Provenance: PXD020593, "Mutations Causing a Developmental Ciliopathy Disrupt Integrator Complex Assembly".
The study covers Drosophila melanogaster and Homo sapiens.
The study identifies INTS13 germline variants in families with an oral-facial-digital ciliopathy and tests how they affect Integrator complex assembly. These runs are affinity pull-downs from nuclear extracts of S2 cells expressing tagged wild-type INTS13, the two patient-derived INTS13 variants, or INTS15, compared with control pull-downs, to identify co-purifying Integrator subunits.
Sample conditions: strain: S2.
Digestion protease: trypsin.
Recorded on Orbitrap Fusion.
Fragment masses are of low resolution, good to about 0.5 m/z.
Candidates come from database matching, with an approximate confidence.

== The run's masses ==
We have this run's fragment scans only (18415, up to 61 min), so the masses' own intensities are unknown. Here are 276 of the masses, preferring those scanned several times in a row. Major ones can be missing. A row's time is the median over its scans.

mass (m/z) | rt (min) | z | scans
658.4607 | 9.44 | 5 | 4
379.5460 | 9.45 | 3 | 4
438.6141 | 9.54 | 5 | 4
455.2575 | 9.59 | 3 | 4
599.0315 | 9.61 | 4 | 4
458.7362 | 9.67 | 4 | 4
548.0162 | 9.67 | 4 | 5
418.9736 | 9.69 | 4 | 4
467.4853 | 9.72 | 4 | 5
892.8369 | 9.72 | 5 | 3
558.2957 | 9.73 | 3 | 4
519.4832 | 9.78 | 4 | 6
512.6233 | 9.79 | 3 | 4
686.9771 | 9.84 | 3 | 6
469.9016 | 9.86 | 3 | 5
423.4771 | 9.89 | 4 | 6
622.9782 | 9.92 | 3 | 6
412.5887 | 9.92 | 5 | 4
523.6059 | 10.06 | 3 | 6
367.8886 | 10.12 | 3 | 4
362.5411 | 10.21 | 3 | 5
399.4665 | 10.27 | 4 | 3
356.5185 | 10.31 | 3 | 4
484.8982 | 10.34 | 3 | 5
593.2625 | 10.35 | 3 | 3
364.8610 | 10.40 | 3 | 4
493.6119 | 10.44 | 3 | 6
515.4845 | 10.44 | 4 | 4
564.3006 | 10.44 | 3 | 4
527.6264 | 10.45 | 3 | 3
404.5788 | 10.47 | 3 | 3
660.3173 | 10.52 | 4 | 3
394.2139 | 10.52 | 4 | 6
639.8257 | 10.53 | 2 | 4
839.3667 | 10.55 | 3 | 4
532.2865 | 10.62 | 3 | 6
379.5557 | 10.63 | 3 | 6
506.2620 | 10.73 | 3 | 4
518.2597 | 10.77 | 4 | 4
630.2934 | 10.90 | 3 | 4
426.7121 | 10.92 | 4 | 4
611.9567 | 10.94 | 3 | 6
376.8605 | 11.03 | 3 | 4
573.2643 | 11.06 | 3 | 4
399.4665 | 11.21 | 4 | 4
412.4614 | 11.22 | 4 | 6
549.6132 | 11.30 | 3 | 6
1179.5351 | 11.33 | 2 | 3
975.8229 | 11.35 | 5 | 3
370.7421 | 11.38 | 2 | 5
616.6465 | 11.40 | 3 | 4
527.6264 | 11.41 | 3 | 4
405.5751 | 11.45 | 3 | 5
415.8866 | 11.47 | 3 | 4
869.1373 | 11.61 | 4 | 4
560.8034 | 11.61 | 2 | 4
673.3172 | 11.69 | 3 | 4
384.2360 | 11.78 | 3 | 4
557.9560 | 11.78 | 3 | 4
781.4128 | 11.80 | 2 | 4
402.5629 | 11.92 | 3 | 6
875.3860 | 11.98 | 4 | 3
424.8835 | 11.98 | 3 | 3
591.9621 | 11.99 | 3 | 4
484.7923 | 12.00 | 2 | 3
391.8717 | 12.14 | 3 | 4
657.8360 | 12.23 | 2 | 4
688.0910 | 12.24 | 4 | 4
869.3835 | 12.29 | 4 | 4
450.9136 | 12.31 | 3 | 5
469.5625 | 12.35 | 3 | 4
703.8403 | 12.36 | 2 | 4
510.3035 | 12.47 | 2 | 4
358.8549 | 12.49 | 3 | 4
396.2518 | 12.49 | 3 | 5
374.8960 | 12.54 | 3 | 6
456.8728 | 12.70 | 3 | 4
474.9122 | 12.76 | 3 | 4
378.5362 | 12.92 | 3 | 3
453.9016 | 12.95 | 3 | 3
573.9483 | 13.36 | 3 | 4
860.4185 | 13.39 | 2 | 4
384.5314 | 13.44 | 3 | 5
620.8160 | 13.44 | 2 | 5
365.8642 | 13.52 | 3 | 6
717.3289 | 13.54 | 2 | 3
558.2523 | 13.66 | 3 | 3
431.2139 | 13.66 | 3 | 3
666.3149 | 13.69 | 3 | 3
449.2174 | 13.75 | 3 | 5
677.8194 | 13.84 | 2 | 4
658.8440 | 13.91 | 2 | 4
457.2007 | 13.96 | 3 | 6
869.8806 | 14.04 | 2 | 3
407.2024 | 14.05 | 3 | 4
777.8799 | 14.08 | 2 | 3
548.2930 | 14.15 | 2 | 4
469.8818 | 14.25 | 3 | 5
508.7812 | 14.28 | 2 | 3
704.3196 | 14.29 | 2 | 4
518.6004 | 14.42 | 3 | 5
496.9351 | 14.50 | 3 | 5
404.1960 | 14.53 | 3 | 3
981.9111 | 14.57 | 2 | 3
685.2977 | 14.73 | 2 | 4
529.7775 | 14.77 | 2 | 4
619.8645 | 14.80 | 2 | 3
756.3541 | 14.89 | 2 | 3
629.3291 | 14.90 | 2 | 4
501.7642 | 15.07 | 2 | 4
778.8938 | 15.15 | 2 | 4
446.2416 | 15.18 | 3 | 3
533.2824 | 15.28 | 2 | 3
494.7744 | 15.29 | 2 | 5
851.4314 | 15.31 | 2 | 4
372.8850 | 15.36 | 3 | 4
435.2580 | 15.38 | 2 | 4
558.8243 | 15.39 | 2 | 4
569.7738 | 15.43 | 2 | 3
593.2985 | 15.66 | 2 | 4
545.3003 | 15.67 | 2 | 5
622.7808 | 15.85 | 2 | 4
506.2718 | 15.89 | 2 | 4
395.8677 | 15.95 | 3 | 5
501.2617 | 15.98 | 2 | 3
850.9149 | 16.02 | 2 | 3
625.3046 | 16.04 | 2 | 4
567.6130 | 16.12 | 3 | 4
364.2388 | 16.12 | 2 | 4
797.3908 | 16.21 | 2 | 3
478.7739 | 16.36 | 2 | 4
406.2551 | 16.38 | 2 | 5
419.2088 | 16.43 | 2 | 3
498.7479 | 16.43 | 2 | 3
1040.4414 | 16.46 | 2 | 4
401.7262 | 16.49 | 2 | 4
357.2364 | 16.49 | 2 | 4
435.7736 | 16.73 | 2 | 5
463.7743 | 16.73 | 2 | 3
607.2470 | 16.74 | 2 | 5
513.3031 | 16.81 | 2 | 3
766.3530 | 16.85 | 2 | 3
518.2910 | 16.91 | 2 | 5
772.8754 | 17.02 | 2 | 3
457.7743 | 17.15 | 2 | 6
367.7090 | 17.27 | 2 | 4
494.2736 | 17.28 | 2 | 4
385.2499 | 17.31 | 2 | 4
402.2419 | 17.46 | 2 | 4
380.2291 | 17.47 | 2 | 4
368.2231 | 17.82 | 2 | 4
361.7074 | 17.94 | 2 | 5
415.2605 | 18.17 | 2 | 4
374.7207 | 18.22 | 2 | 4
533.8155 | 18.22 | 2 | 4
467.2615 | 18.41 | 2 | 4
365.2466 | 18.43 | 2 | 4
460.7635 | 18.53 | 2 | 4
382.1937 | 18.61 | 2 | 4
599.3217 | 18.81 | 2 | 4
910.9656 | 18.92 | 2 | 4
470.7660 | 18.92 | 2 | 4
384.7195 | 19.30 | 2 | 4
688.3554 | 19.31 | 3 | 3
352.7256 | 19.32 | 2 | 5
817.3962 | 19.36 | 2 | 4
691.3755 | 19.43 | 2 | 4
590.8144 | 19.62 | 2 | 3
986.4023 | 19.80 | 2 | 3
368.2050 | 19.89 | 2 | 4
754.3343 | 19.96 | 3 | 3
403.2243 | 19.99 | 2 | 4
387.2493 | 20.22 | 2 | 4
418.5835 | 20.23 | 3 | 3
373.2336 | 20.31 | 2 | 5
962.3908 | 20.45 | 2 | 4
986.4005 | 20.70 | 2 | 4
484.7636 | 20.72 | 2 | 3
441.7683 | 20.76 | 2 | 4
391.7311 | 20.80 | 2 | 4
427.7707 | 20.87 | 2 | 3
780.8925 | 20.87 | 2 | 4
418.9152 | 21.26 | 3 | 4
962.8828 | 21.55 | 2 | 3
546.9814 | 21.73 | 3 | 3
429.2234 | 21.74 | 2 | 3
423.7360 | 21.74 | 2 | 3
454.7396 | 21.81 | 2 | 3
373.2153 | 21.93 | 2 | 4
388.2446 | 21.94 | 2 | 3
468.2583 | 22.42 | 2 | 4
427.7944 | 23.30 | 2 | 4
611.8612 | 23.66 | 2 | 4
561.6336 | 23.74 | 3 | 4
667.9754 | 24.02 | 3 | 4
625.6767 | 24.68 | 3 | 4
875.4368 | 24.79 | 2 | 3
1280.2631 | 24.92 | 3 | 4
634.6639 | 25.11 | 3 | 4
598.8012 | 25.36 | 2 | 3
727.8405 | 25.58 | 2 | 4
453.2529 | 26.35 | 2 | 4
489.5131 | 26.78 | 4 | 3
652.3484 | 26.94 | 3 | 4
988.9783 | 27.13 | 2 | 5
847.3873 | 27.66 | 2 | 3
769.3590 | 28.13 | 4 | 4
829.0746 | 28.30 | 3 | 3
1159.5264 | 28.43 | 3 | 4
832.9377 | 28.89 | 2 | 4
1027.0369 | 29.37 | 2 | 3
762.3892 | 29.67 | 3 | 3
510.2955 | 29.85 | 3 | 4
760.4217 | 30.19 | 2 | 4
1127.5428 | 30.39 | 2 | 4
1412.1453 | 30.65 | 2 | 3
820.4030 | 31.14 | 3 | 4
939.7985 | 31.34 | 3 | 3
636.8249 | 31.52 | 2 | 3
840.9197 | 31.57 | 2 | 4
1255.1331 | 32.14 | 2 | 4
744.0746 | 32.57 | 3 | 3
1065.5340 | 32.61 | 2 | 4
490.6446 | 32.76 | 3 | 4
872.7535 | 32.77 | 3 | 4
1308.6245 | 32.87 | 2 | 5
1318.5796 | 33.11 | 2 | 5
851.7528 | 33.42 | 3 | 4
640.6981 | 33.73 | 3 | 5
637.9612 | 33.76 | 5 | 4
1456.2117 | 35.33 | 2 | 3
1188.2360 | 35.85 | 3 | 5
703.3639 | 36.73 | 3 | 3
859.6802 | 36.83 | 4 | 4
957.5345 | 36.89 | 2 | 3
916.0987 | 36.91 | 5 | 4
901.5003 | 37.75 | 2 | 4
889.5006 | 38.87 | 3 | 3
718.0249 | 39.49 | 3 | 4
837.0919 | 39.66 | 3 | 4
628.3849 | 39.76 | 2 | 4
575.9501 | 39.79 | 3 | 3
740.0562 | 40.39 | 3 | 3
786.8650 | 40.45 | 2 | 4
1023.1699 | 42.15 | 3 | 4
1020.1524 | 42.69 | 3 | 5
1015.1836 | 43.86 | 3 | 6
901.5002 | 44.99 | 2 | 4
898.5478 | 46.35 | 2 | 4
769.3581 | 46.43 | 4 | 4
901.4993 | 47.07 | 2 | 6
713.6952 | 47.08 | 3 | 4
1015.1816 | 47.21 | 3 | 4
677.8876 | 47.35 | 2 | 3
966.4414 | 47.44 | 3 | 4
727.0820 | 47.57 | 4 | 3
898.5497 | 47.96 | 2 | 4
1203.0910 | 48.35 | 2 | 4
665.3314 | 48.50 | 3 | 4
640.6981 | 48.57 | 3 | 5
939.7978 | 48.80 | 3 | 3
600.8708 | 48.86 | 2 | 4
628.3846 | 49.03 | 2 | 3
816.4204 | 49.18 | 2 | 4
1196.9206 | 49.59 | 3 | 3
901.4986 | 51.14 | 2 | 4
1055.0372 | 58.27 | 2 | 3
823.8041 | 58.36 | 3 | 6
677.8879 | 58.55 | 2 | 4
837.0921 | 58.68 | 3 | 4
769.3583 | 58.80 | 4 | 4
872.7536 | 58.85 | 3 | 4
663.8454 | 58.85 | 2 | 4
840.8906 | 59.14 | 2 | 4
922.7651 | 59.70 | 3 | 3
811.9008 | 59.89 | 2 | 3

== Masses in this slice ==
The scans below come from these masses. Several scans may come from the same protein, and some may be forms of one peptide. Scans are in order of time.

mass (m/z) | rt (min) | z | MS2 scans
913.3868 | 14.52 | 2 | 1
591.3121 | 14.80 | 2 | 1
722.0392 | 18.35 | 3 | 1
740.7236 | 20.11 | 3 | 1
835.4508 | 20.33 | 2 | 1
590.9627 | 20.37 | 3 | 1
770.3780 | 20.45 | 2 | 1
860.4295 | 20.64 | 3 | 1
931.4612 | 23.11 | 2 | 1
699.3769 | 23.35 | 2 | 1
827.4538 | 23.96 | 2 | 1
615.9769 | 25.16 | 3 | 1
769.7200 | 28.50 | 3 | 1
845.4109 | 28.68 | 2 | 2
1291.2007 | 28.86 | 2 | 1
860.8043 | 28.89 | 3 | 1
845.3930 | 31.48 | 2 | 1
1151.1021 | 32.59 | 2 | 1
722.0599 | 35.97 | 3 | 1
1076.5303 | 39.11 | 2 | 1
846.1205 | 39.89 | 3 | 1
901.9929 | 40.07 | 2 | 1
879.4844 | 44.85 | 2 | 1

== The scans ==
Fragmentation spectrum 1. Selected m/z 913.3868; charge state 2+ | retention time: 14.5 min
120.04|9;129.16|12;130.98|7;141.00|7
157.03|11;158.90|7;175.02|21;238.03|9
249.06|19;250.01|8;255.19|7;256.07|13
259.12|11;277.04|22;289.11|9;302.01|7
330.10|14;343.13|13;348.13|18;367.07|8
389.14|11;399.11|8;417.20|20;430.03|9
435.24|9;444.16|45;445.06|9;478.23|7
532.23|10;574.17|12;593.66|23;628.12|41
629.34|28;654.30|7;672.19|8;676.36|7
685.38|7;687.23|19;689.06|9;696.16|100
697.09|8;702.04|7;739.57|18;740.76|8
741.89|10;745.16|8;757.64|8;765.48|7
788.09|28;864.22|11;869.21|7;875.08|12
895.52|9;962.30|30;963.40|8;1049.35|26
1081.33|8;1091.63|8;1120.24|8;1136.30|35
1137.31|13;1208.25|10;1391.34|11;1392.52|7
Assigned peaks: 175.02 y(1); 444.16 y(4); 628.12 y(6); 788.09 y(7); 875.08 y(8); 962.30 y(9); 1049.35 y(10); 1136.30 y(11); 1391.34 y(14); 696.16 y(14)(2+); 277.04 b(2); 348.13 b(3); 435.24 b(4); 532.23 b(5); 864.22 b(9); 157.03 y(1)-H2O; 259.12 b(2)-H2O; 417.20 b(4)-H2O; 672.19 b(7)-H2O; 249.06 a(2); 330.10 b(3)-H2O or y(3)-NH3; 120.04 F immonium; 445.06 y(4) isotope; 963.40 y(9) isotope; 1137.31 y(11) isotope; 1392.52 y(14) isotope
Possible sequences:
1) EFASPSASSSSC(+57.02)PSPGDR: secure
From: Protein hairless (H, Q02308)

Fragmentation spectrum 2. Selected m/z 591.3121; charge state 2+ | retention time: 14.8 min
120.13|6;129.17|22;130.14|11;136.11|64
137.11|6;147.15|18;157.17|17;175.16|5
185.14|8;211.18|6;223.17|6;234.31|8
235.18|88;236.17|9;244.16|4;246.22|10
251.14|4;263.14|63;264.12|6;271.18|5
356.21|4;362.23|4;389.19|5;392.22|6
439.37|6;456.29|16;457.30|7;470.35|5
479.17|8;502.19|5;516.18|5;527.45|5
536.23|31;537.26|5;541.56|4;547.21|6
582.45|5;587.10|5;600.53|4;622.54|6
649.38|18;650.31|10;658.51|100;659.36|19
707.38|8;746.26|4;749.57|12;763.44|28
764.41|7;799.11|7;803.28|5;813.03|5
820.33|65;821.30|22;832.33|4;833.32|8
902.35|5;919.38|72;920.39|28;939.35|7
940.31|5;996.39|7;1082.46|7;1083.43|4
Assigned peaks: 147.15 y(1); 392.22 y(4); 479.17 y(5); 536.23 y(6); 649.38 y(7); 763.44 y(8); 820.33 y(9); 919.38 y(10); 1082.46 y(11); 263.14 b(2); 362.23 b(3); 129.17 y(1)-H2O; 516.18 b(5)-NH3; 235.18 a(2); 582.45 precursor-H2O(2+); 136.11 Y immonium; 537.26 y(6) isotope; 764.41 y(8) isotope; 821.30 y(9) isotope; 920.39 y(10) isotope; 1083.43 y(11) isotope
Possible sequences:
1) VYVGNLGSSASK: secure
From: RNA-binding protein 1 (Rbp1, Q02427)

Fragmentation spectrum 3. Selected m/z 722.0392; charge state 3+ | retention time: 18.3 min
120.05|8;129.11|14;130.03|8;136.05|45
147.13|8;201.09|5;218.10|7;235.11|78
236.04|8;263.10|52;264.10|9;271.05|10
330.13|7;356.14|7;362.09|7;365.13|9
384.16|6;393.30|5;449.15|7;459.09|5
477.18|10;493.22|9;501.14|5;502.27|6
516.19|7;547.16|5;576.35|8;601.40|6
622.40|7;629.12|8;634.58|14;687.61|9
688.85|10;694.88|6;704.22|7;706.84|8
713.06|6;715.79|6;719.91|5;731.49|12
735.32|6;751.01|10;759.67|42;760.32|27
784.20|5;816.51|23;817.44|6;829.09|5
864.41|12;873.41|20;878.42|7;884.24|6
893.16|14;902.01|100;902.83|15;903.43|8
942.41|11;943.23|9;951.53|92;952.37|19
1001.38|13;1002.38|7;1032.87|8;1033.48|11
Compared with scan 2, the neutral mass is about 982.49 Da heavier. Shared peaks include that scan's b(2), b(3) and y(1).
Assigned peaks: 147.13 y(1); 218.10 y(2); 365.13 y(3); 493.22 y(5); 622.40 y(6); 735.32 y(7); 864.41 y(8); 1001.38 y(9); 687.61 y(13)(2+); 731.49 y(14)(2+); 759.67 y(15)(2+); 816.51 y(16)(2+); 873.41 y(17)(2+); 902.01 y(18)(2+); 951.53 y(19)(2+); 1033.48 y(20)(2+); 263.10 b(2); 362.09 b(3); 129.11 y(1)-H2O; 201.09 y(2)-NH3; 751.01 y(15)-H2O(2+); 893.16 y(18)-H2O(2+); 942.41 y(19)-H2O(2+); 516.19 b(5)-NH3; 235.11 a(2); 120.05 F immonium; 136.05 Y immonium; 1002.38 y(9) isotope
Possible sequences:
1) VYVGNLGSSASKHEIEGAFAK: secure
From: RNA-binding protein 1 (Rbp1, Q02427)

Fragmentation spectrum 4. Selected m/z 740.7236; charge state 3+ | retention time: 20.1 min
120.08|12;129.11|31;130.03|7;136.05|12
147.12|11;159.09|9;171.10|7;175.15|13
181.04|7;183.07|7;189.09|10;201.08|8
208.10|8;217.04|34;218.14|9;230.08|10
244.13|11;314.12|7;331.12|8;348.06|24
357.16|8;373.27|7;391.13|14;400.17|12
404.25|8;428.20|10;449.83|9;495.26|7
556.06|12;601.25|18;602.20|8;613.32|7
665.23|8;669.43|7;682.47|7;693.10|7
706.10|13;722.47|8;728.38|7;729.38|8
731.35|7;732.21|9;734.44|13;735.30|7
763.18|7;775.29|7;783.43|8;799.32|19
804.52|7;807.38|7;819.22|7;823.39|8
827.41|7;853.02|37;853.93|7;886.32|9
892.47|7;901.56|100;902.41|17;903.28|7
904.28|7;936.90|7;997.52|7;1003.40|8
Assigned peaks: 147.12 y(1); 244.13 y(2); 601.25 y(5); 799.32 y(7); 400.17 y(7)(2+); 449.83 y(8)(2+); 804.52 y(15)(2+); 853.02 y(16)(2+); 901.56 y(17)(2+); 936.90 y(18)(2+); 217.04 b(2); 348.06 b(3); 613.32 b(6); 129.11 y(1)-H2O; 892.47 y(17)-H2O(2+); 189.09 a(2); 391.13 a(4); 602.20 y(5) isotope
Possible sequences:
1) SEMAPPPVSPTVEVPTQTKPK: secure
From: DNA repair protein Rad60 (Rad60, Q9VCP1)

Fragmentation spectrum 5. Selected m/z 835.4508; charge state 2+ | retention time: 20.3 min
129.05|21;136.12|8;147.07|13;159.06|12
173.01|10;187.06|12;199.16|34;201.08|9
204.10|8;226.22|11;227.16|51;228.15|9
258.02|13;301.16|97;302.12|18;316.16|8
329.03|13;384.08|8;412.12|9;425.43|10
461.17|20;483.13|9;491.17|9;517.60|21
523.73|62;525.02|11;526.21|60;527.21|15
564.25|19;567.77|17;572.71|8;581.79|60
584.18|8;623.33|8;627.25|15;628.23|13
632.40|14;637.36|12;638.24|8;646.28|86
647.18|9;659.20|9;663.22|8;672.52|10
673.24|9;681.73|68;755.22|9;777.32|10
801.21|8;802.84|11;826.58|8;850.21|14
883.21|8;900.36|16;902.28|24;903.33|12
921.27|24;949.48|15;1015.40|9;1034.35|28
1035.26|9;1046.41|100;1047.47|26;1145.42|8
Assigned peaks: 147.07 y(1); 204.10 y(2); 301.16 y(3); 526.21 y(5); 627.25 y(6); 755.22 y(7); 902.28 y(8); 1015.40 y(9); 227.16 b(2); 129.05 y(1)-H2O; 187.06 y(2)-NH3; 412.12 y(4)-NH3; 637.36 b(6)-H2O; 199.16 a(2); 826.58 precursor-H2O(2+); 527.21 y(5) isotope; 903.33 y(8) isotope
Possible sequences:
1) ILLSNNLM(+15.99)QTPQPGK: secure
From: Transcription factor Jra (Jra, P18289)

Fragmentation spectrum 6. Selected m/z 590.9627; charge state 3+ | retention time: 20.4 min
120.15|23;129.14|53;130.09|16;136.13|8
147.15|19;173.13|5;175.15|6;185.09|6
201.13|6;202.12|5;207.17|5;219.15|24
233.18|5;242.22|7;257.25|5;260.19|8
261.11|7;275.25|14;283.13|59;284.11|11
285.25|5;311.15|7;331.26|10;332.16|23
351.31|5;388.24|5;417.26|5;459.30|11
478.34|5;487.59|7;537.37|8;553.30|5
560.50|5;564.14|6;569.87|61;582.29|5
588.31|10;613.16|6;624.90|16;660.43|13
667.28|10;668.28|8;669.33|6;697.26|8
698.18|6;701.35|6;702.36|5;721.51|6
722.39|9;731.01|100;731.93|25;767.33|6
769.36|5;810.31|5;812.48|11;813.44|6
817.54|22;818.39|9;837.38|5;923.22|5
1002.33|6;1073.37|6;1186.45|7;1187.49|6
Assigned peaks: 147.15 y(1); 275.25 y(2); 388.24 y(3); 459.30 y(4); 588.31 y(5); 701.35 y(6); 351.31 y(6)(2+); 624.90 y(10)(2+); 731.01 y(12)(2+); 812.48 y(13)(2+); 311.15 b(2); 923.22 b(7); 129.14 y(1)-H2O; 257.25 y(2)-H2O; 283.13 a(2); 120.15 F immonium; 136.13 Y immonium
Possible sequences:
1) M(+15.99)YPDRDEFLEALKK: secure
From: Eukaryotic translation initiation factor 3 subunit A (eIF3a, Q9VN25)

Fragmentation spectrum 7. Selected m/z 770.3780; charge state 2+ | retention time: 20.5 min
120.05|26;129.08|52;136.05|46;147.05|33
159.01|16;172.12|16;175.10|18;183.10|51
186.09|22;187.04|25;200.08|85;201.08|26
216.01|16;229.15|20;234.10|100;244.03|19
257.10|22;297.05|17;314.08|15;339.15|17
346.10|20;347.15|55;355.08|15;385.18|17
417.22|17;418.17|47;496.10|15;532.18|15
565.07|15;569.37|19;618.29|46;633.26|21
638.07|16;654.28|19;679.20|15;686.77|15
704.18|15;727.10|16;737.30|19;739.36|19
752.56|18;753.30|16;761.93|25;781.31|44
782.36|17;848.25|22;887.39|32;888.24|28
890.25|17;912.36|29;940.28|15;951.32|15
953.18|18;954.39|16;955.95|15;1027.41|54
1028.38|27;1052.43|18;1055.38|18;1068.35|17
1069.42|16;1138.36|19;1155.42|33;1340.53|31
Assigned peaks: 147.05 y(1); 234.10 y(2); 347.15 y(3); 418.17 y(4); 618.29 y(6); 781.31 y(7); 912.36 y(8); 1027.41 y(9); 1155.42 y(10); 1340.53 y(12); 200.08 b(2); 257.10 b(3); 385.18 b(4); 129.08 y(1)-H2O; 216.01 y(2)-H2O; 496.10 b(5)-NH3; 172.12 a(2); 229.15 a(3); 136.05 Y immonium; 782.36 y(7) isotope; 1028.38 y(9) isotope
Possible sequences:
1) AQGQQDMYSLAISK: secure
From: Actin-related protein 2/3 complex subunit 3 (Arpc3A, Q9VF28)

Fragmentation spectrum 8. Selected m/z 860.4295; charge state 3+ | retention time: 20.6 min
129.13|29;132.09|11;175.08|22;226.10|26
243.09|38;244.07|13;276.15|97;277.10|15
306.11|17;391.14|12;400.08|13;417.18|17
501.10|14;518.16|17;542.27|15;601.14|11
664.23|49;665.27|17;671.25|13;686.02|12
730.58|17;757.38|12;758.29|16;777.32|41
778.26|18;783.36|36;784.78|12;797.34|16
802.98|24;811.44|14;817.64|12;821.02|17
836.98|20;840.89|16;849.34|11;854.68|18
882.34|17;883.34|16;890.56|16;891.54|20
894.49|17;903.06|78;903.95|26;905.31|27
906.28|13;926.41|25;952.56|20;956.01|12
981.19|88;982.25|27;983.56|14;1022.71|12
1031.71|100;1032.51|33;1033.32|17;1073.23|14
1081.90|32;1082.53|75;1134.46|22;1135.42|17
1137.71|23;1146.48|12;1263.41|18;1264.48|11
Assigned peaks: 175.08 y(1); 276.15 y(2); 391.14 y(3); 664.23 y(5); 777.32 y(6); 905.31 y(7); 1134.46 y(9); 1263.41 y(10); 802.98 y(13)(2+); 903.06 y(15)(2+); 952.56 y(16)(2+); 981.19 y(17)(2+); 1031.71 y(18)(2+); 1082.53 y(19)(2+); 1146.48 y(20)(2+); 417.18 b(4); 518.16 b(5); 400.08 b(4)-NH3; 501.10 b(5)-NH3; 757.38 b(8)-H2O; 758.29 b(8)-NH3; 854.68 precursor-H2O(3+); 665.27 y(5) isotope; 778.26 y(6) isotope; 906.28 y(7) isotope; 1135.42 y(9) isotope; 1264.48 y(10) isotope
Possible sequences:
1) SSNQTTGVSINKVETQQLC(+57.02)LDTR: secure
From: Eukaryotic translation initiation factor 3 subunit A (eIF3a, Q9VN25)

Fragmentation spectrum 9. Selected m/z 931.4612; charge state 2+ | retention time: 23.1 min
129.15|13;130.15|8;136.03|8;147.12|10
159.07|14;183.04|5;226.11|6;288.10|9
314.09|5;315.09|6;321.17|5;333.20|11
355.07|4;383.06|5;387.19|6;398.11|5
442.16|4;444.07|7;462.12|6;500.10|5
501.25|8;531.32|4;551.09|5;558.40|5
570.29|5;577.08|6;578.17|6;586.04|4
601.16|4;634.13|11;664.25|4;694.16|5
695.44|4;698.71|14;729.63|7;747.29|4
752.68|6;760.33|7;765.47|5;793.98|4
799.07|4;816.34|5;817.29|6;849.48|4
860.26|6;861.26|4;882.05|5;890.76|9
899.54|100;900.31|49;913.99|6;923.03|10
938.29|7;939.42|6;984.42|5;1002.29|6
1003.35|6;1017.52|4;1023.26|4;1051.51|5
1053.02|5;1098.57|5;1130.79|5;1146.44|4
Assigned peaks: 147.12 y(1); 462.12 y(3); 577.08 y(4); 634.13 y(5); 747.29 y(6); 860.26 y(7); 816.34 b(7); 1002.29 b(9); 315.09 y(2)-H2O; 570.29 b(5)-H2O; 984.42 b(9)-H2O; 129.15 a(1); 333.20 y(2) or a(3); 159.07 W immonium; 861.26 y(7) isotope
Possible sequences:
1) RM(+15.99)GQVVEADILGDEWK: secure
From: Small ribosomal subunit protein eS6 (RpS6, P29327)

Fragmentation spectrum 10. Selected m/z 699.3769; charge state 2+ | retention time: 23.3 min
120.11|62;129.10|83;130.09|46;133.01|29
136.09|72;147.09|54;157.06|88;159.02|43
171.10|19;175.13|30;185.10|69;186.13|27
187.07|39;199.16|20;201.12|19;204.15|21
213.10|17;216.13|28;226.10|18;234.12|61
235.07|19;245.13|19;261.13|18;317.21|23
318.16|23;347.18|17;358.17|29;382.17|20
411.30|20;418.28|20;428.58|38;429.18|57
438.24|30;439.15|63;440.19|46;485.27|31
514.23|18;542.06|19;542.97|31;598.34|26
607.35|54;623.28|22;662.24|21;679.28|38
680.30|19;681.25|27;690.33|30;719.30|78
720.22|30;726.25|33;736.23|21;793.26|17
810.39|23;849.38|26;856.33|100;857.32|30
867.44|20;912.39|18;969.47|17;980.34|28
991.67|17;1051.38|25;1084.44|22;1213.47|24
Assigned peaks: 147.09 y(1); 234.12 y(2); 347.18 y(3); 418.28 y(4); 662.24 y(6); 719.30 y(7); 856.33 y(8); 428.58 y(8)(2+); 969.47 y(9); 485.27 y(9)(2+); 1084.44 y(10); 542.97 y(10)(2+); 1213.47 y(11); 607.35 y(11)(2+); 185.10 b(2); 429.18 b(4); 679.28 b(6); 736.23 b(7); 849.38 b(8); 980.34 b(9); 1051.38 b(10); 129.10 y(1)-H2O; 216.13 y(2)-H2O; 411.30 b(4)-H2O; 157.06 a(2); 514.23 a(5); 690.33 precursor-H2O(2+); 680.30 b(6) isotope; 720.22 y(7) isotope; 857.32 y(8) isotope
Possible sequences:
1) AIEDIHGLMALSK: secure
From: Eukaryotic translation initiation factor 3 subunit A (eIF3a, Q9VN25)

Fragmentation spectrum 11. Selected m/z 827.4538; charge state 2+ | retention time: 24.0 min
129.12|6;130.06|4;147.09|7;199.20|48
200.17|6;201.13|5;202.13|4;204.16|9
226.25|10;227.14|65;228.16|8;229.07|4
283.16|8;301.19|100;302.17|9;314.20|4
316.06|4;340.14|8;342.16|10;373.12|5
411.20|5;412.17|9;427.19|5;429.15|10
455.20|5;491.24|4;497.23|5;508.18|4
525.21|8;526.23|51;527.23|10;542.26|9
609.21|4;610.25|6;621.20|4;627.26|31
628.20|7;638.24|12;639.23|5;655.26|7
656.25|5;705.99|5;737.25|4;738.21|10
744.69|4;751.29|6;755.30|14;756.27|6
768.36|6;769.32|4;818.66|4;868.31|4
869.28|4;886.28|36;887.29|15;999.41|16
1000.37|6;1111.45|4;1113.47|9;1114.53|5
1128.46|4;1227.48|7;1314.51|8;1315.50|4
Relative to scan 5, this peptide measures about 15.99 Da lighter. The peaks in common include scan 5's b(2), y(1), y(2), y(3), y(5), y(6) and y(7). Shifted by that mass: that scan's y(8) to 886.28, y(9) to 999.41.
Assigned peaks: 147.09 y(1); 204.16 y(2); 301.19 y(3); 429.15 y(4); 526.23 y(5); 627.26 y(6); 755.30 y(7); 886.28 y(8); 999.41 y(9); 1113.47 y(10); 1227.48 y(11); 1314.51 y(12); 227.14 b(2); 340.14 b(3); 427.19 b(4); 655.26 b(6); 768.36 b(7); 1128.46 b(10); 283.16 y(3)-H2O; 411.20 y(4)-H2O; 412.17 y(4)-NH3; 508.18 y(5)-H2O; 609.21 y(6)-H2O; 610.25 y(6)-NH3; 737.25 y(7)-H2O; 738.21 y(7)-NH3; 868.31 y(8)-H2O; 638.24 b(6)-NH3; 751.29 b(7)-NH3; 1111.45 b(10)-NH3; 199.20 a(2); 527.23 y(5) isotope; 628.20 y(6) isotope; 639.23 b(6)-NH3 isotope; 756.27 y(7) isotope; 887.29 y(8) isotope; 1000.37 y(9) isotope; 1114.53 y(10) isotope; 1315.50 y(12) isotope
Possible sequences:
1) ILLSNNLMQTPQPGK: secure
From: Transcription factor Jra (Jra, P18289)

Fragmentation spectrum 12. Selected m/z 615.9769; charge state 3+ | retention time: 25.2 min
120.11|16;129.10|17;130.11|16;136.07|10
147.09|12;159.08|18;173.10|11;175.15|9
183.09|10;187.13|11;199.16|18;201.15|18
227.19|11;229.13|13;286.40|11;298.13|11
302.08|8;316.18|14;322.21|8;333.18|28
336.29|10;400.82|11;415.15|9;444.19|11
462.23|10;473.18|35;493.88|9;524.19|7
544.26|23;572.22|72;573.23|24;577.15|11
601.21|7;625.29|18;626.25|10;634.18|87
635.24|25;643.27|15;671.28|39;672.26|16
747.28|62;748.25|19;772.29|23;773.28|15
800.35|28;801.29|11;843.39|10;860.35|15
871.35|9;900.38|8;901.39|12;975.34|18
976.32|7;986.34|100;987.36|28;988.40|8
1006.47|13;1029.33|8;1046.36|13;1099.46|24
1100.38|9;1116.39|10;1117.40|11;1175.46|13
Compared with scan 9, the neutral mass is about 16.00 Da lighter. Recurring here: scan 9's y(1), y(3), y(4), y(5), y(6) and y(7). Moved by the same mass: scan 9's b(7) to 800.35, b(9) to 986.34.
Assigned peaks: 147.09 y(1); 333.18 y(2); 462.23 y(3); 577.15 y(4); 634.18 y(5); 747.28 y(6); 860.35 y(7); 975.34 y(8); 1046.36 y(9); 524.19 y(9)(2+); 1175.46 y(10); 173.10 b(3)(2+); 473.18 b(4); 572.22 b(5); 671.28 b(6); 336.29 b(6)(2+); 800.35 b(7); 400.82 b(7)(2+); 871.35 b(8); 986.34 b(9); 493.88 b(9)(2+); 1099.46 b(10); 444.19 y(3)-H2O; 544.26 a(5); 643.27 a(6); 772.29 a(7); 129.10 a(1) or y(1)-H2O; 159.08 W immonium; 573.23 b(5) isotope; 672.26 b(6) isotope; 748.25 y(6) isotope; 801.29 b(7) isotope; 976.32 y(8) isotope; 987.36 b(9) isotope; 1100.38 b(10) isotope
Possible sequences:
1) RMGQVVEADILGDEWK: secure
From: Small ribosomal subunit protein eS6 (RpS6, P29327)

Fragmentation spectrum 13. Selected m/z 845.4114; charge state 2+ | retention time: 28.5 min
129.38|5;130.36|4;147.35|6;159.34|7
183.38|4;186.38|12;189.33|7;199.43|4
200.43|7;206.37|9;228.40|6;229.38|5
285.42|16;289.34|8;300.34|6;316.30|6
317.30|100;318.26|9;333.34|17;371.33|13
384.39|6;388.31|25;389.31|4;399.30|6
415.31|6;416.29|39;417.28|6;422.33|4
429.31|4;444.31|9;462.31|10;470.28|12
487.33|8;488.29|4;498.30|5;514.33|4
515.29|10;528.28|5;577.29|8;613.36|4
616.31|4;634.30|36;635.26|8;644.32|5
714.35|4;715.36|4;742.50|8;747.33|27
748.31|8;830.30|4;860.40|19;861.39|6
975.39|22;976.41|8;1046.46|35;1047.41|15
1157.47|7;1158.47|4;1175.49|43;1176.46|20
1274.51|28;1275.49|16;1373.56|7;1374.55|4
Relative to scan 12, this peptide measures about 156.10 Da lighter. Recurring here: that scan's y(3), y(4), y(5), y(6), y(7), y(8), y(9) and y(10). Moved by the same mass: scan 12's b(4) to 317.30 (b(3) here), b(5) to 416.29 (b(4) here), b(6) to 515.29 (b(5) here), b(7) to 644.32 (b(6) here), b(9) to 830.30 (b(8) here).
Assigned peaks: 147.35 y(1); 333.34 y(2); 462.31 y(3); 577.29 y(4); 634.30 y(5); 747.33 y(6); 860.40 y(7); 975.39 y(8); 1046.46 y(9); 1175.49 y(10); 1274.51 y(11); 1373.56 y(12); 317.30 b(3); 416.29 b(4); 515.29 b(5); 644.32 b(6); 830.30 b(8); 316.30 y(2)-NH3; 444.31 y(3)-H2O; 1157.47 y(10)-H2O; 399.30 b(4)-NH3; 498.30 b(5)-NH3; 289.34 a(3); 388.31 a(4); 487.33 a(5); 417.28 b(4) isotope; 635.26 y(5) isotope; 748.31 y(6) isotope; 861.39 y(7) isotope; 976.41 y(8) isotope; 1047.41 y(9) isotope; 1176.46 y(10) isotope; 1275.49 y(11) isotope; 1374.55 y(12) isotope
Possible sequences:
1) MGQVVEADILGDEWK: secure
From: Small ribosomal subunit protein eS6 (RpS6, P29327)

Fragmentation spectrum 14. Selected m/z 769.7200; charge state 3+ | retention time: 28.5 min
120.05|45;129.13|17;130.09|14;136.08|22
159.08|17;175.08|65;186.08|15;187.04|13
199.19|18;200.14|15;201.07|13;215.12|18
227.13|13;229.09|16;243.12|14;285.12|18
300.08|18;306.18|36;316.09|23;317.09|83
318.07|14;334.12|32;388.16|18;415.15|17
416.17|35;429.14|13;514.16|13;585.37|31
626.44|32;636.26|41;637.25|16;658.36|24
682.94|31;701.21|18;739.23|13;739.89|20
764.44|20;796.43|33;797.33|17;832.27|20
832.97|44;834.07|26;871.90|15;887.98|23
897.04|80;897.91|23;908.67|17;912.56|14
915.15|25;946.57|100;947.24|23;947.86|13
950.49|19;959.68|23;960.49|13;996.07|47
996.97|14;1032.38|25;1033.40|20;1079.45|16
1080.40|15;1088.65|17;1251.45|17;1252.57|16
Compared with scan 13, the neutral mass is about 617.33 Da heavier. Recurring here: that scan's b(3). Shifted by that mass: that scan's y(1) to 764.44 (y(6) here), y(2) to 950.49 (y(7) here), y(3) to 1079.45 (y(8) here), y(5) to 1251.45 (y(10) here).
Assigned peaks: 175.08 y(1); 636.26 y(5); 764.44 y(6); 950.49 y(7); 1079.45 y(8); 1251.45 y(10); 626.44 y(10)(2+); 682.94 y(11)(2+); 739.89 y(12)(2+); 832.27 y(14)(2+); 897.04 y(15)(2+); 996.07 y(17)(2+); 1088.65 y(19)(2+); 317.09 b(3); 887.98 y(15)-H2O(2+); 300.08 b(3)-NH3; 388.16 a(4); 416.17 b(4) or y(3); 946.57 y(16)(2+) or b(17)(2+); 136.08 Y immonium; 159.08 W immonium; 637.25 y(5) isotope; 1252.57 y(10) isotope
Possible sequences:
1) MGQVVEADILGDEWKGYQLR: secure
From: Small ribosomal subunit protein eS6 (RpS6, P29327)

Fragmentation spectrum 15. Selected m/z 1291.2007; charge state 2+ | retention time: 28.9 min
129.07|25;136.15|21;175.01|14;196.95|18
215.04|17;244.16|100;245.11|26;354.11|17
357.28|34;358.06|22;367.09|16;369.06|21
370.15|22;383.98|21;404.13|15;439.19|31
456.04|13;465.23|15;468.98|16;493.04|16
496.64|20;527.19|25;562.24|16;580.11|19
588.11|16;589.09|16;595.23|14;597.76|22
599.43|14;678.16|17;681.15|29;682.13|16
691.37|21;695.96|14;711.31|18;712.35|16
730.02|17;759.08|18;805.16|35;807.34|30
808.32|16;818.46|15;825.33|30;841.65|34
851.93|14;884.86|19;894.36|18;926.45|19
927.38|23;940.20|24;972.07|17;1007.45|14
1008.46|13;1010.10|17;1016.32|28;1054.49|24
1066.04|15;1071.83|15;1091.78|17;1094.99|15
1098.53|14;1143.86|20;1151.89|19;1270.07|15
Assigned peaks: 244.16 y(2); 357.28 y(3); 711.31 y(6); 1098.53 y(11); 456.04 b(5); 527.19 b(6); 825.33 b(9); 129.07 y(1)-H2O; 367.09 b(4)-H2O; 807.34 b(9)-H2O; 894.36 b(10)-H2O; 1007.45 b(11)-H2O
Possible sequences:
1) TPVSAAANLSIQNAGSSGATAIQIIPK picked at isotope +1: uncertain
2) TPVSAAANLSIQN(+0.98)AGSSGATAIQIIPK: outside chance
From: Transcription factor Jra (Jra, P18289), if the peptide is right

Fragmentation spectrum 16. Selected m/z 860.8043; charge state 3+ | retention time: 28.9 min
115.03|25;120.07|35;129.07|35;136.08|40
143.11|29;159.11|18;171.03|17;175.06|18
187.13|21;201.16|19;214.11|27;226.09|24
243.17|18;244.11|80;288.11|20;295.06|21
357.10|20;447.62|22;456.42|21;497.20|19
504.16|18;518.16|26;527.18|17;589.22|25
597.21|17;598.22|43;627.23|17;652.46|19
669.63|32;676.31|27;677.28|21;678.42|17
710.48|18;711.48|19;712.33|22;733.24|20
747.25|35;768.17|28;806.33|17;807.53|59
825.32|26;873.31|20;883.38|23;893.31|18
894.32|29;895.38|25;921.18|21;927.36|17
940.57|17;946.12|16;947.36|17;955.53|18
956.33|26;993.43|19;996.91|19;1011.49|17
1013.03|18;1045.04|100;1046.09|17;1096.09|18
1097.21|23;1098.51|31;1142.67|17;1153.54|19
Assigned peaks: 244.11 y(2); 357.10 y(3); 711.48 y(6); 883.38 y(8); 1011.49 y(10); 1098.51 y(11); 527.18 b(6); 712.33 b(8); 825.32 b(9); 1153.54 b(12); 669.63 b(14)(2+); 129.07 y(1)-H2O; 226.09 y(2)-H2O; 894.32 b(10)-H2O; 171.03 a(2); 598.22 b(7) or y(5)
Possible sequences:
1) TPVSAAANLSIQNAGSSGATAIQIIPK: probable
From: Transcription factor Jra (Jra, P18289)

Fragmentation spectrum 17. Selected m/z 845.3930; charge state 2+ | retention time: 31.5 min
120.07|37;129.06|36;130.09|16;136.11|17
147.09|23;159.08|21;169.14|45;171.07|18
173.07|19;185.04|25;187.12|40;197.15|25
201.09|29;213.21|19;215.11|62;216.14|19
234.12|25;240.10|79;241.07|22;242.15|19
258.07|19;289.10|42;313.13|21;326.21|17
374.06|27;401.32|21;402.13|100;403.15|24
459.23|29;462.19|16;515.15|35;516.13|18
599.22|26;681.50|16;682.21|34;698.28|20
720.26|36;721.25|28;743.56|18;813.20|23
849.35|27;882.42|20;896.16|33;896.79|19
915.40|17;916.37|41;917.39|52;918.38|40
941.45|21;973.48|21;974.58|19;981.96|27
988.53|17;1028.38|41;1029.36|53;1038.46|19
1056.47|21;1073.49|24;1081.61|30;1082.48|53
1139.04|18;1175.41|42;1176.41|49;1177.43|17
Assigned peaks: 147.09 y(1); 462.19 y(4); 599.22 y(5); 698.28 y(6); 813.20 y(7); 941.45 y(8); 1028.38 y(9); 1175.41 y(10); 289.10 b(2); 402.13 b(3); 515.15 b(4); 129.06 y(1)-H2O; 258.07 y(2)-H2O; 1073.49 b(9)-H2O; 374.06 a(3); 849.35 a(7); 120.07 F immonium; 403.15 b(3) isotope
Possible sequences:
1) (+42.01)-MDLIFSQDVHDAEK: secure
From: Uncharacterized protein, isoform A (Dmel\CG7692, Q9VVF8)

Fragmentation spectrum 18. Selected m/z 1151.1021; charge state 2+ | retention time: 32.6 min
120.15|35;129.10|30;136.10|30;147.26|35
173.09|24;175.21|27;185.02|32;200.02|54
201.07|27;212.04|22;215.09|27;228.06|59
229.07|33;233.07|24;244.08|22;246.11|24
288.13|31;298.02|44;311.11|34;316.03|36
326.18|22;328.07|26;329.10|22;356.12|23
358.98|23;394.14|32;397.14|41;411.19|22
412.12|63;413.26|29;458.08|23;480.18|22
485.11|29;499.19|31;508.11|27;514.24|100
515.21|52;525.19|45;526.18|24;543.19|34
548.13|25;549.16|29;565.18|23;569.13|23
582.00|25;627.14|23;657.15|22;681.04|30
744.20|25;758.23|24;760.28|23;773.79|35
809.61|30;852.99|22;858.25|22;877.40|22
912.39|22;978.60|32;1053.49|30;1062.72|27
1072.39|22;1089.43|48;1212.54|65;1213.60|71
Assigned peaks: 288.13 y(2); 514.24 y(4); 744.20 y(6); 1212.54 y(10); 228.06 b(2); 329.10 b(3); 543.19 b(5); 1089.43 b(10); 311.11 b(3)-H2O; 412.12 b(4)-H2O; 525.19 b(5)-H2O; 200.02 a(2); 136.10 Y immonium
Possible sequences:
1) NITTLYVGNLPEEITEPELR: probable
From: Pre-mRNA-splicing factor RBM22 (Dmel\CG14641, Q95RB1)

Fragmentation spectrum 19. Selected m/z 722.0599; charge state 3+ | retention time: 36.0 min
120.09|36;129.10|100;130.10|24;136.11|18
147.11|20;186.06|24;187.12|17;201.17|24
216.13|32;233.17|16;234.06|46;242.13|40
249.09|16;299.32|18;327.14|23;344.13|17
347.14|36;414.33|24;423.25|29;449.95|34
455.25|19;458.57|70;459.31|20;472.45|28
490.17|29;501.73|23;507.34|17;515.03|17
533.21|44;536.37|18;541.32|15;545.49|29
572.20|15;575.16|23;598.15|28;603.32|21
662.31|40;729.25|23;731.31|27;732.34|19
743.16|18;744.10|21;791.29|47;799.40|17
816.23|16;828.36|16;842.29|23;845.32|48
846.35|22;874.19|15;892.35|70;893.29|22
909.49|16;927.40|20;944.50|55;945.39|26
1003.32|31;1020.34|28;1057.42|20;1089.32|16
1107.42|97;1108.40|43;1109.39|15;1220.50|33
Assigned peaks: 147.11 y(1); 234.06 y(2); 347.14 y(3); 533.21 y(4); 662.31 y(5); 791.29 y(6); 892.35 y(7); 1020.34 y(8); 1107.42 y(9); 1220.50 y(10); 242.13 b(2); 490.17 b(4); 603.32 b(5); 731.31 b(6); 845.32 b(7); 423.25 b(7)(2+); 944.50 b(8); 1057.42 b(9); 816.23 b(14)(2+); 909.49 b(15)(2+); 129.10 y(1)-H2O; 828.36 b(7)-NH3; 927.40 b(8)-NH3; 120.09 F immonium; 846.35 b(7) isotope; 893.29 y(7) isotope; 945.39 b(8) isotope; 1108.40 y(9) isotope
Possible sequences:
1) IKTFLQNVLSQTEEWLSK: secure
From: Mitotic spindle assembly checkpoint protein MAD2A (mad2, Q9VRQ2)

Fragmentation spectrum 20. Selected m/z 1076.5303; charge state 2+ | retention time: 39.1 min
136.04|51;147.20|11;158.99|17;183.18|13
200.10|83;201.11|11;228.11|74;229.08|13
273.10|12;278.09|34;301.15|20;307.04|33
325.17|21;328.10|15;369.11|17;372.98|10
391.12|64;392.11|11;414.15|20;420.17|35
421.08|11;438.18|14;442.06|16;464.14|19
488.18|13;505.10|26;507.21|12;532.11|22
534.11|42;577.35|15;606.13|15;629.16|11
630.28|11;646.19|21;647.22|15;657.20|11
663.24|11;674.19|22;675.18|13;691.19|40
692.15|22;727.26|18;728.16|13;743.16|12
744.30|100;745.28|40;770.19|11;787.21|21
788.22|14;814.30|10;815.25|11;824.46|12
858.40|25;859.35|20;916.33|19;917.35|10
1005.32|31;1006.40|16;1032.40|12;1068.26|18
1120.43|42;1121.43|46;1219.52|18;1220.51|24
Assigned peaks: 307.04 y(2); 420.17 y(3); 534.11 y(4); 647.22 y(5); 744.30 y(6); 858.40 y(7); 1005.32 y(8); 1120.43 y(9); 1219.52 y(10); 824.46 y(13)(2+); 228.11 b(2); 391.12 b(3); 505.10 b(4); 691.19 b(5); 1032.40 b(8); 629.16 y(5)-H2O; 727.26 y(6)-NH3; 488.18 b(4)-NH3; 674.19 b(5)-NH3; 787.21 b(6)-NH3; 916.33 b(7)-NH3; 200.10 a(2); 663.24 a(5); 136.04 Y immonium; 158.99 W immonium; 392.11 b(3) isotope; 421.08 y(3) isotope; 692.15 b(5) isotope; 745.28 y(6) isotope; 788.22 b(6)-NH3 isotope; 917.35 b(7)-NH3 isotope; 1006.40 y(8) isotope
Possible sequences:
1) NLYNWLEVDFNPLNLC(+57.02)K: secure
From: Eukaryotic translation initiation factor 3 subunit A (eIF3a, Q9VN25)

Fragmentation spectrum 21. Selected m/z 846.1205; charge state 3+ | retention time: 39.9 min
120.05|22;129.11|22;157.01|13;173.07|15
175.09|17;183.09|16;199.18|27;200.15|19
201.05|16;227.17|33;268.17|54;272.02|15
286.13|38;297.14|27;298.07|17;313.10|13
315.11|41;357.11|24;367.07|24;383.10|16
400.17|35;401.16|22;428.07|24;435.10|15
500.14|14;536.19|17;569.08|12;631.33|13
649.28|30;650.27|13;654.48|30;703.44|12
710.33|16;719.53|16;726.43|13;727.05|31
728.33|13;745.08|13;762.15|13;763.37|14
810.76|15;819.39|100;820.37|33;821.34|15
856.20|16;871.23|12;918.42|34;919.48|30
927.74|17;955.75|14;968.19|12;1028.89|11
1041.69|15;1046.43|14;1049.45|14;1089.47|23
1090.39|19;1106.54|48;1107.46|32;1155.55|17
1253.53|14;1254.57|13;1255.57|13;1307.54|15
Assigned peaks: 175.09 y(1); 435.10 y(3); 536.19 y(4); 649.28 y(5); 819.39 y(7); 918.42 y(8); 1049.45 y(9); 1106.54 y(10); 1253.53 y(11); 315.11 b(3); 428.07 b(4); 1155.55 b(11); 157.01 y(1)-H2O; 631.33 y(5)-H2O; 1089.47 y(10)-NH3; 183.09 b(2)-H2O; 297.14 b(3)-H2O; 173.07 a(2); 400.17 a(4); 120.05 F immonium; 650.27 y(5) isotope; 820.37 y(7) isotope; 1090.39 y(10)-NH3 isotope; 1107.46 y(10) isotope; 1254.57 y(11) isotope
Possible sequences:
1) VTNIPATMVNNQFGMVGLLTFIR: secure
From: Regulator of gene activity (Rga, Q94547)

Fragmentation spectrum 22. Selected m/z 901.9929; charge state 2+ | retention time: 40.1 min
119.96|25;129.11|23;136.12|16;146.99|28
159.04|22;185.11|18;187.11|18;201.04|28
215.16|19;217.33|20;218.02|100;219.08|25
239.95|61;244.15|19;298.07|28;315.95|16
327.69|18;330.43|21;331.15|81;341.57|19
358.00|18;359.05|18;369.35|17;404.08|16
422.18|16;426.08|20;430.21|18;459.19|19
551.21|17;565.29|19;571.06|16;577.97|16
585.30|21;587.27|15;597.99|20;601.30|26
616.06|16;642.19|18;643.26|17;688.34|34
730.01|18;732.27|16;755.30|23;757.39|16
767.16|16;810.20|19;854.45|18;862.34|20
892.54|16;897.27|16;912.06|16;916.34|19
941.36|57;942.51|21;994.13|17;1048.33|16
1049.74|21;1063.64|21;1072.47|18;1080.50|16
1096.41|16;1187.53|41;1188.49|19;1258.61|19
Assigned peaks: 146.99 y(1); 359.05 y(3); 642.19 y(6); 755.30 y(7); 854.45 y(8); 941.36 y(9); 1072.47 y(10); 1187.53 y(11); 1258.61 y(12); 218.02 b(2); 331.15 b(3); 430.21 b(4); 616.06 b(6); 862.34 b(8); 1048.33 b(10); 942.51 y(9) isotope; 1188.49 y(11) isotope
Possible sequences:
1) GC(+57.02)IVDAN(+0.98)MSVLALVVLK: secure
From: Small ribosomal subunit protein eS6 (RpS6, P29327)

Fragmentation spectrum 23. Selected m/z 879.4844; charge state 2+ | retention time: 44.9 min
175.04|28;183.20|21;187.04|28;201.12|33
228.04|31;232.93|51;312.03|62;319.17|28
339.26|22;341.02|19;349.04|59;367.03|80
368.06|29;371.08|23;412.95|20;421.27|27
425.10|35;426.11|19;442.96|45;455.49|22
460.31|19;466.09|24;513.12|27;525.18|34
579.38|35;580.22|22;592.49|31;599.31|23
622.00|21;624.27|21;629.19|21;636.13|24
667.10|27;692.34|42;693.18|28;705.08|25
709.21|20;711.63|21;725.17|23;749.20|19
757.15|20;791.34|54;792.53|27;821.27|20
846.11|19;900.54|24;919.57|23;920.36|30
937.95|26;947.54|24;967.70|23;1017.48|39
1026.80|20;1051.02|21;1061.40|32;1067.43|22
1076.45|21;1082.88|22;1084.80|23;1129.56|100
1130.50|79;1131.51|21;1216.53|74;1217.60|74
Assigned peaks: 175.04 y(1); 319.17 y(3); 466.09 y(4); 579.38 y(5); 692.34 y(6); 791.34 y(7); 919.57 y(8); 460.31 y(8)(2+); 1129.56 y(10); 1216.53 y(11); 312.03 b(3); 442.96 b(4); 629.19 b(6); 425.10 b(4)-H2O; 525.18 b(5)-NH3; 709.21 b(7)-NH3; 821.27 b(8)-H2O; 792.53 y(7) isotope; 1130.50 y(10) isotope
Possible sequences:
1) (-17.03)-QLSMVSPLQVILFGSR: secure
From: Dosage compensation regulator mle (mle, P24785)

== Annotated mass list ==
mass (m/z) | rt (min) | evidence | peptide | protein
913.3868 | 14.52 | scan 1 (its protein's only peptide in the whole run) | EFASPSASSSSC(+57.02)PSPGDR | H (rests on one peptide)
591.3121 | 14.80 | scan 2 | VYVGNLGSSASK | Rbp1
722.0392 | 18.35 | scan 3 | VYVGNLGSSASKHEIEGAFAK | Rbp1
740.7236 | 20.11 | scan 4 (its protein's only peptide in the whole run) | SEMAPPPVSPTVEVPTQTKPK | Rad60 (rests on one peptide)
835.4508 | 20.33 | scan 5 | ILLSNNLM(+15.99)QTPQPGK | Jra
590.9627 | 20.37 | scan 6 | M(+15.99)YPDRDEFLEALKK | eIF3a
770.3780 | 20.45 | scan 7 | AQGQQDMYSLAISK | Arpc3A
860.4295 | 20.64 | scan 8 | SSNQTTGVSINKVETQQLC(+57.02)LDTR | eIF3a
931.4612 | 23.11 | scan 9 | RM(+15.99)GQVVEADILGDEWK | RpS6
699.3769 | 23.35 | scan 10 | AIEDIHGLMALSK | eIF3a
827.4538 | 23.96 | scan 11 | ILLSNNLMQTPQPGK | Jra
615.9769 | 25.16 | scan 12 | RMGQVVEADILGDEWK | RpS6
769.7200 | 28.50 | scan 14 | MGQVVEADILGDEWKGYQLR | RpS6
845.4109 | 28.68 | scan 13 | MGQVVEADILGDEWK | RpS6
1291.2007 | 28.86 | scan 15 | TPVSAAANLSIQNAGSSGATAIQIIPK picked at isotope +1 (only a guess) | Jra, if the peptide is right
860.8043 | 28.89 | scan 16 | TPVSAAANLSIQNAGSSGATAIQIIPK | Jra
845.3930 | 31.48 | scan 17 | (+42.01)-MDLIFSQDVHDAEK | Uncharacterized protein, isoform A (Q9VVF8)
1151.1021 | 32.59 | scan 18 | NITTLYVGNLPEEITEPELR | Pre-mRNA-splicing factor RBM22 (Q95RB1)
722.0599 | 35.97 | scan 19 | IKTFLQNVLSQTEEWLSK | mad2
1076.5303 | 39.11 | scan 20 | NLYNWLEVDFNPLNLC(+57.02)K | eIF3a
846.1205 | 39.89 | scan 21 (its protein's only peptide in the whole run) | VTNIPATMVNNQFGMVGLLTFIR | Rga (rests on one peptide)
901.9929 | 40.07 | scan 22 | GC(+57.02)IVDAN(+0.98)MSVLALVVLK | RpS6
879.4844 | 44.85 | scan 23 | (-17.03)-QLSMVSPLQVILFGSR | mle

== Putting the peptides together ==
- Scans 2 and 3: 2 peptides of RNA-binding protein 1 (Rbp1, Q02427). These scans cover residues 13-33 of its 144 residues.
- Scans 5, 11 and 16: 2 peptides of Transcription factor Jra (Jra, P18289). These scans cover residues 3-29 and 98-112 of its 289 residues. Scan 15 may belong here too.
- Scans 6, 8, 10 and 20: 4 peptides of Eukaryotic translation initiation factor 3 subunit A (eIF3a, Q9VN25). These scans cover residues 215-237, 256-268, 393-409 and 756-769 of its 1140 residues.
- Scans 9, 12, 13, 14 and 22: 4 peptides of Small ribosomal subunit protein eS6 (RpS6, P29327). These scans cover residues 31-51 and 99-115 of its 248 residues.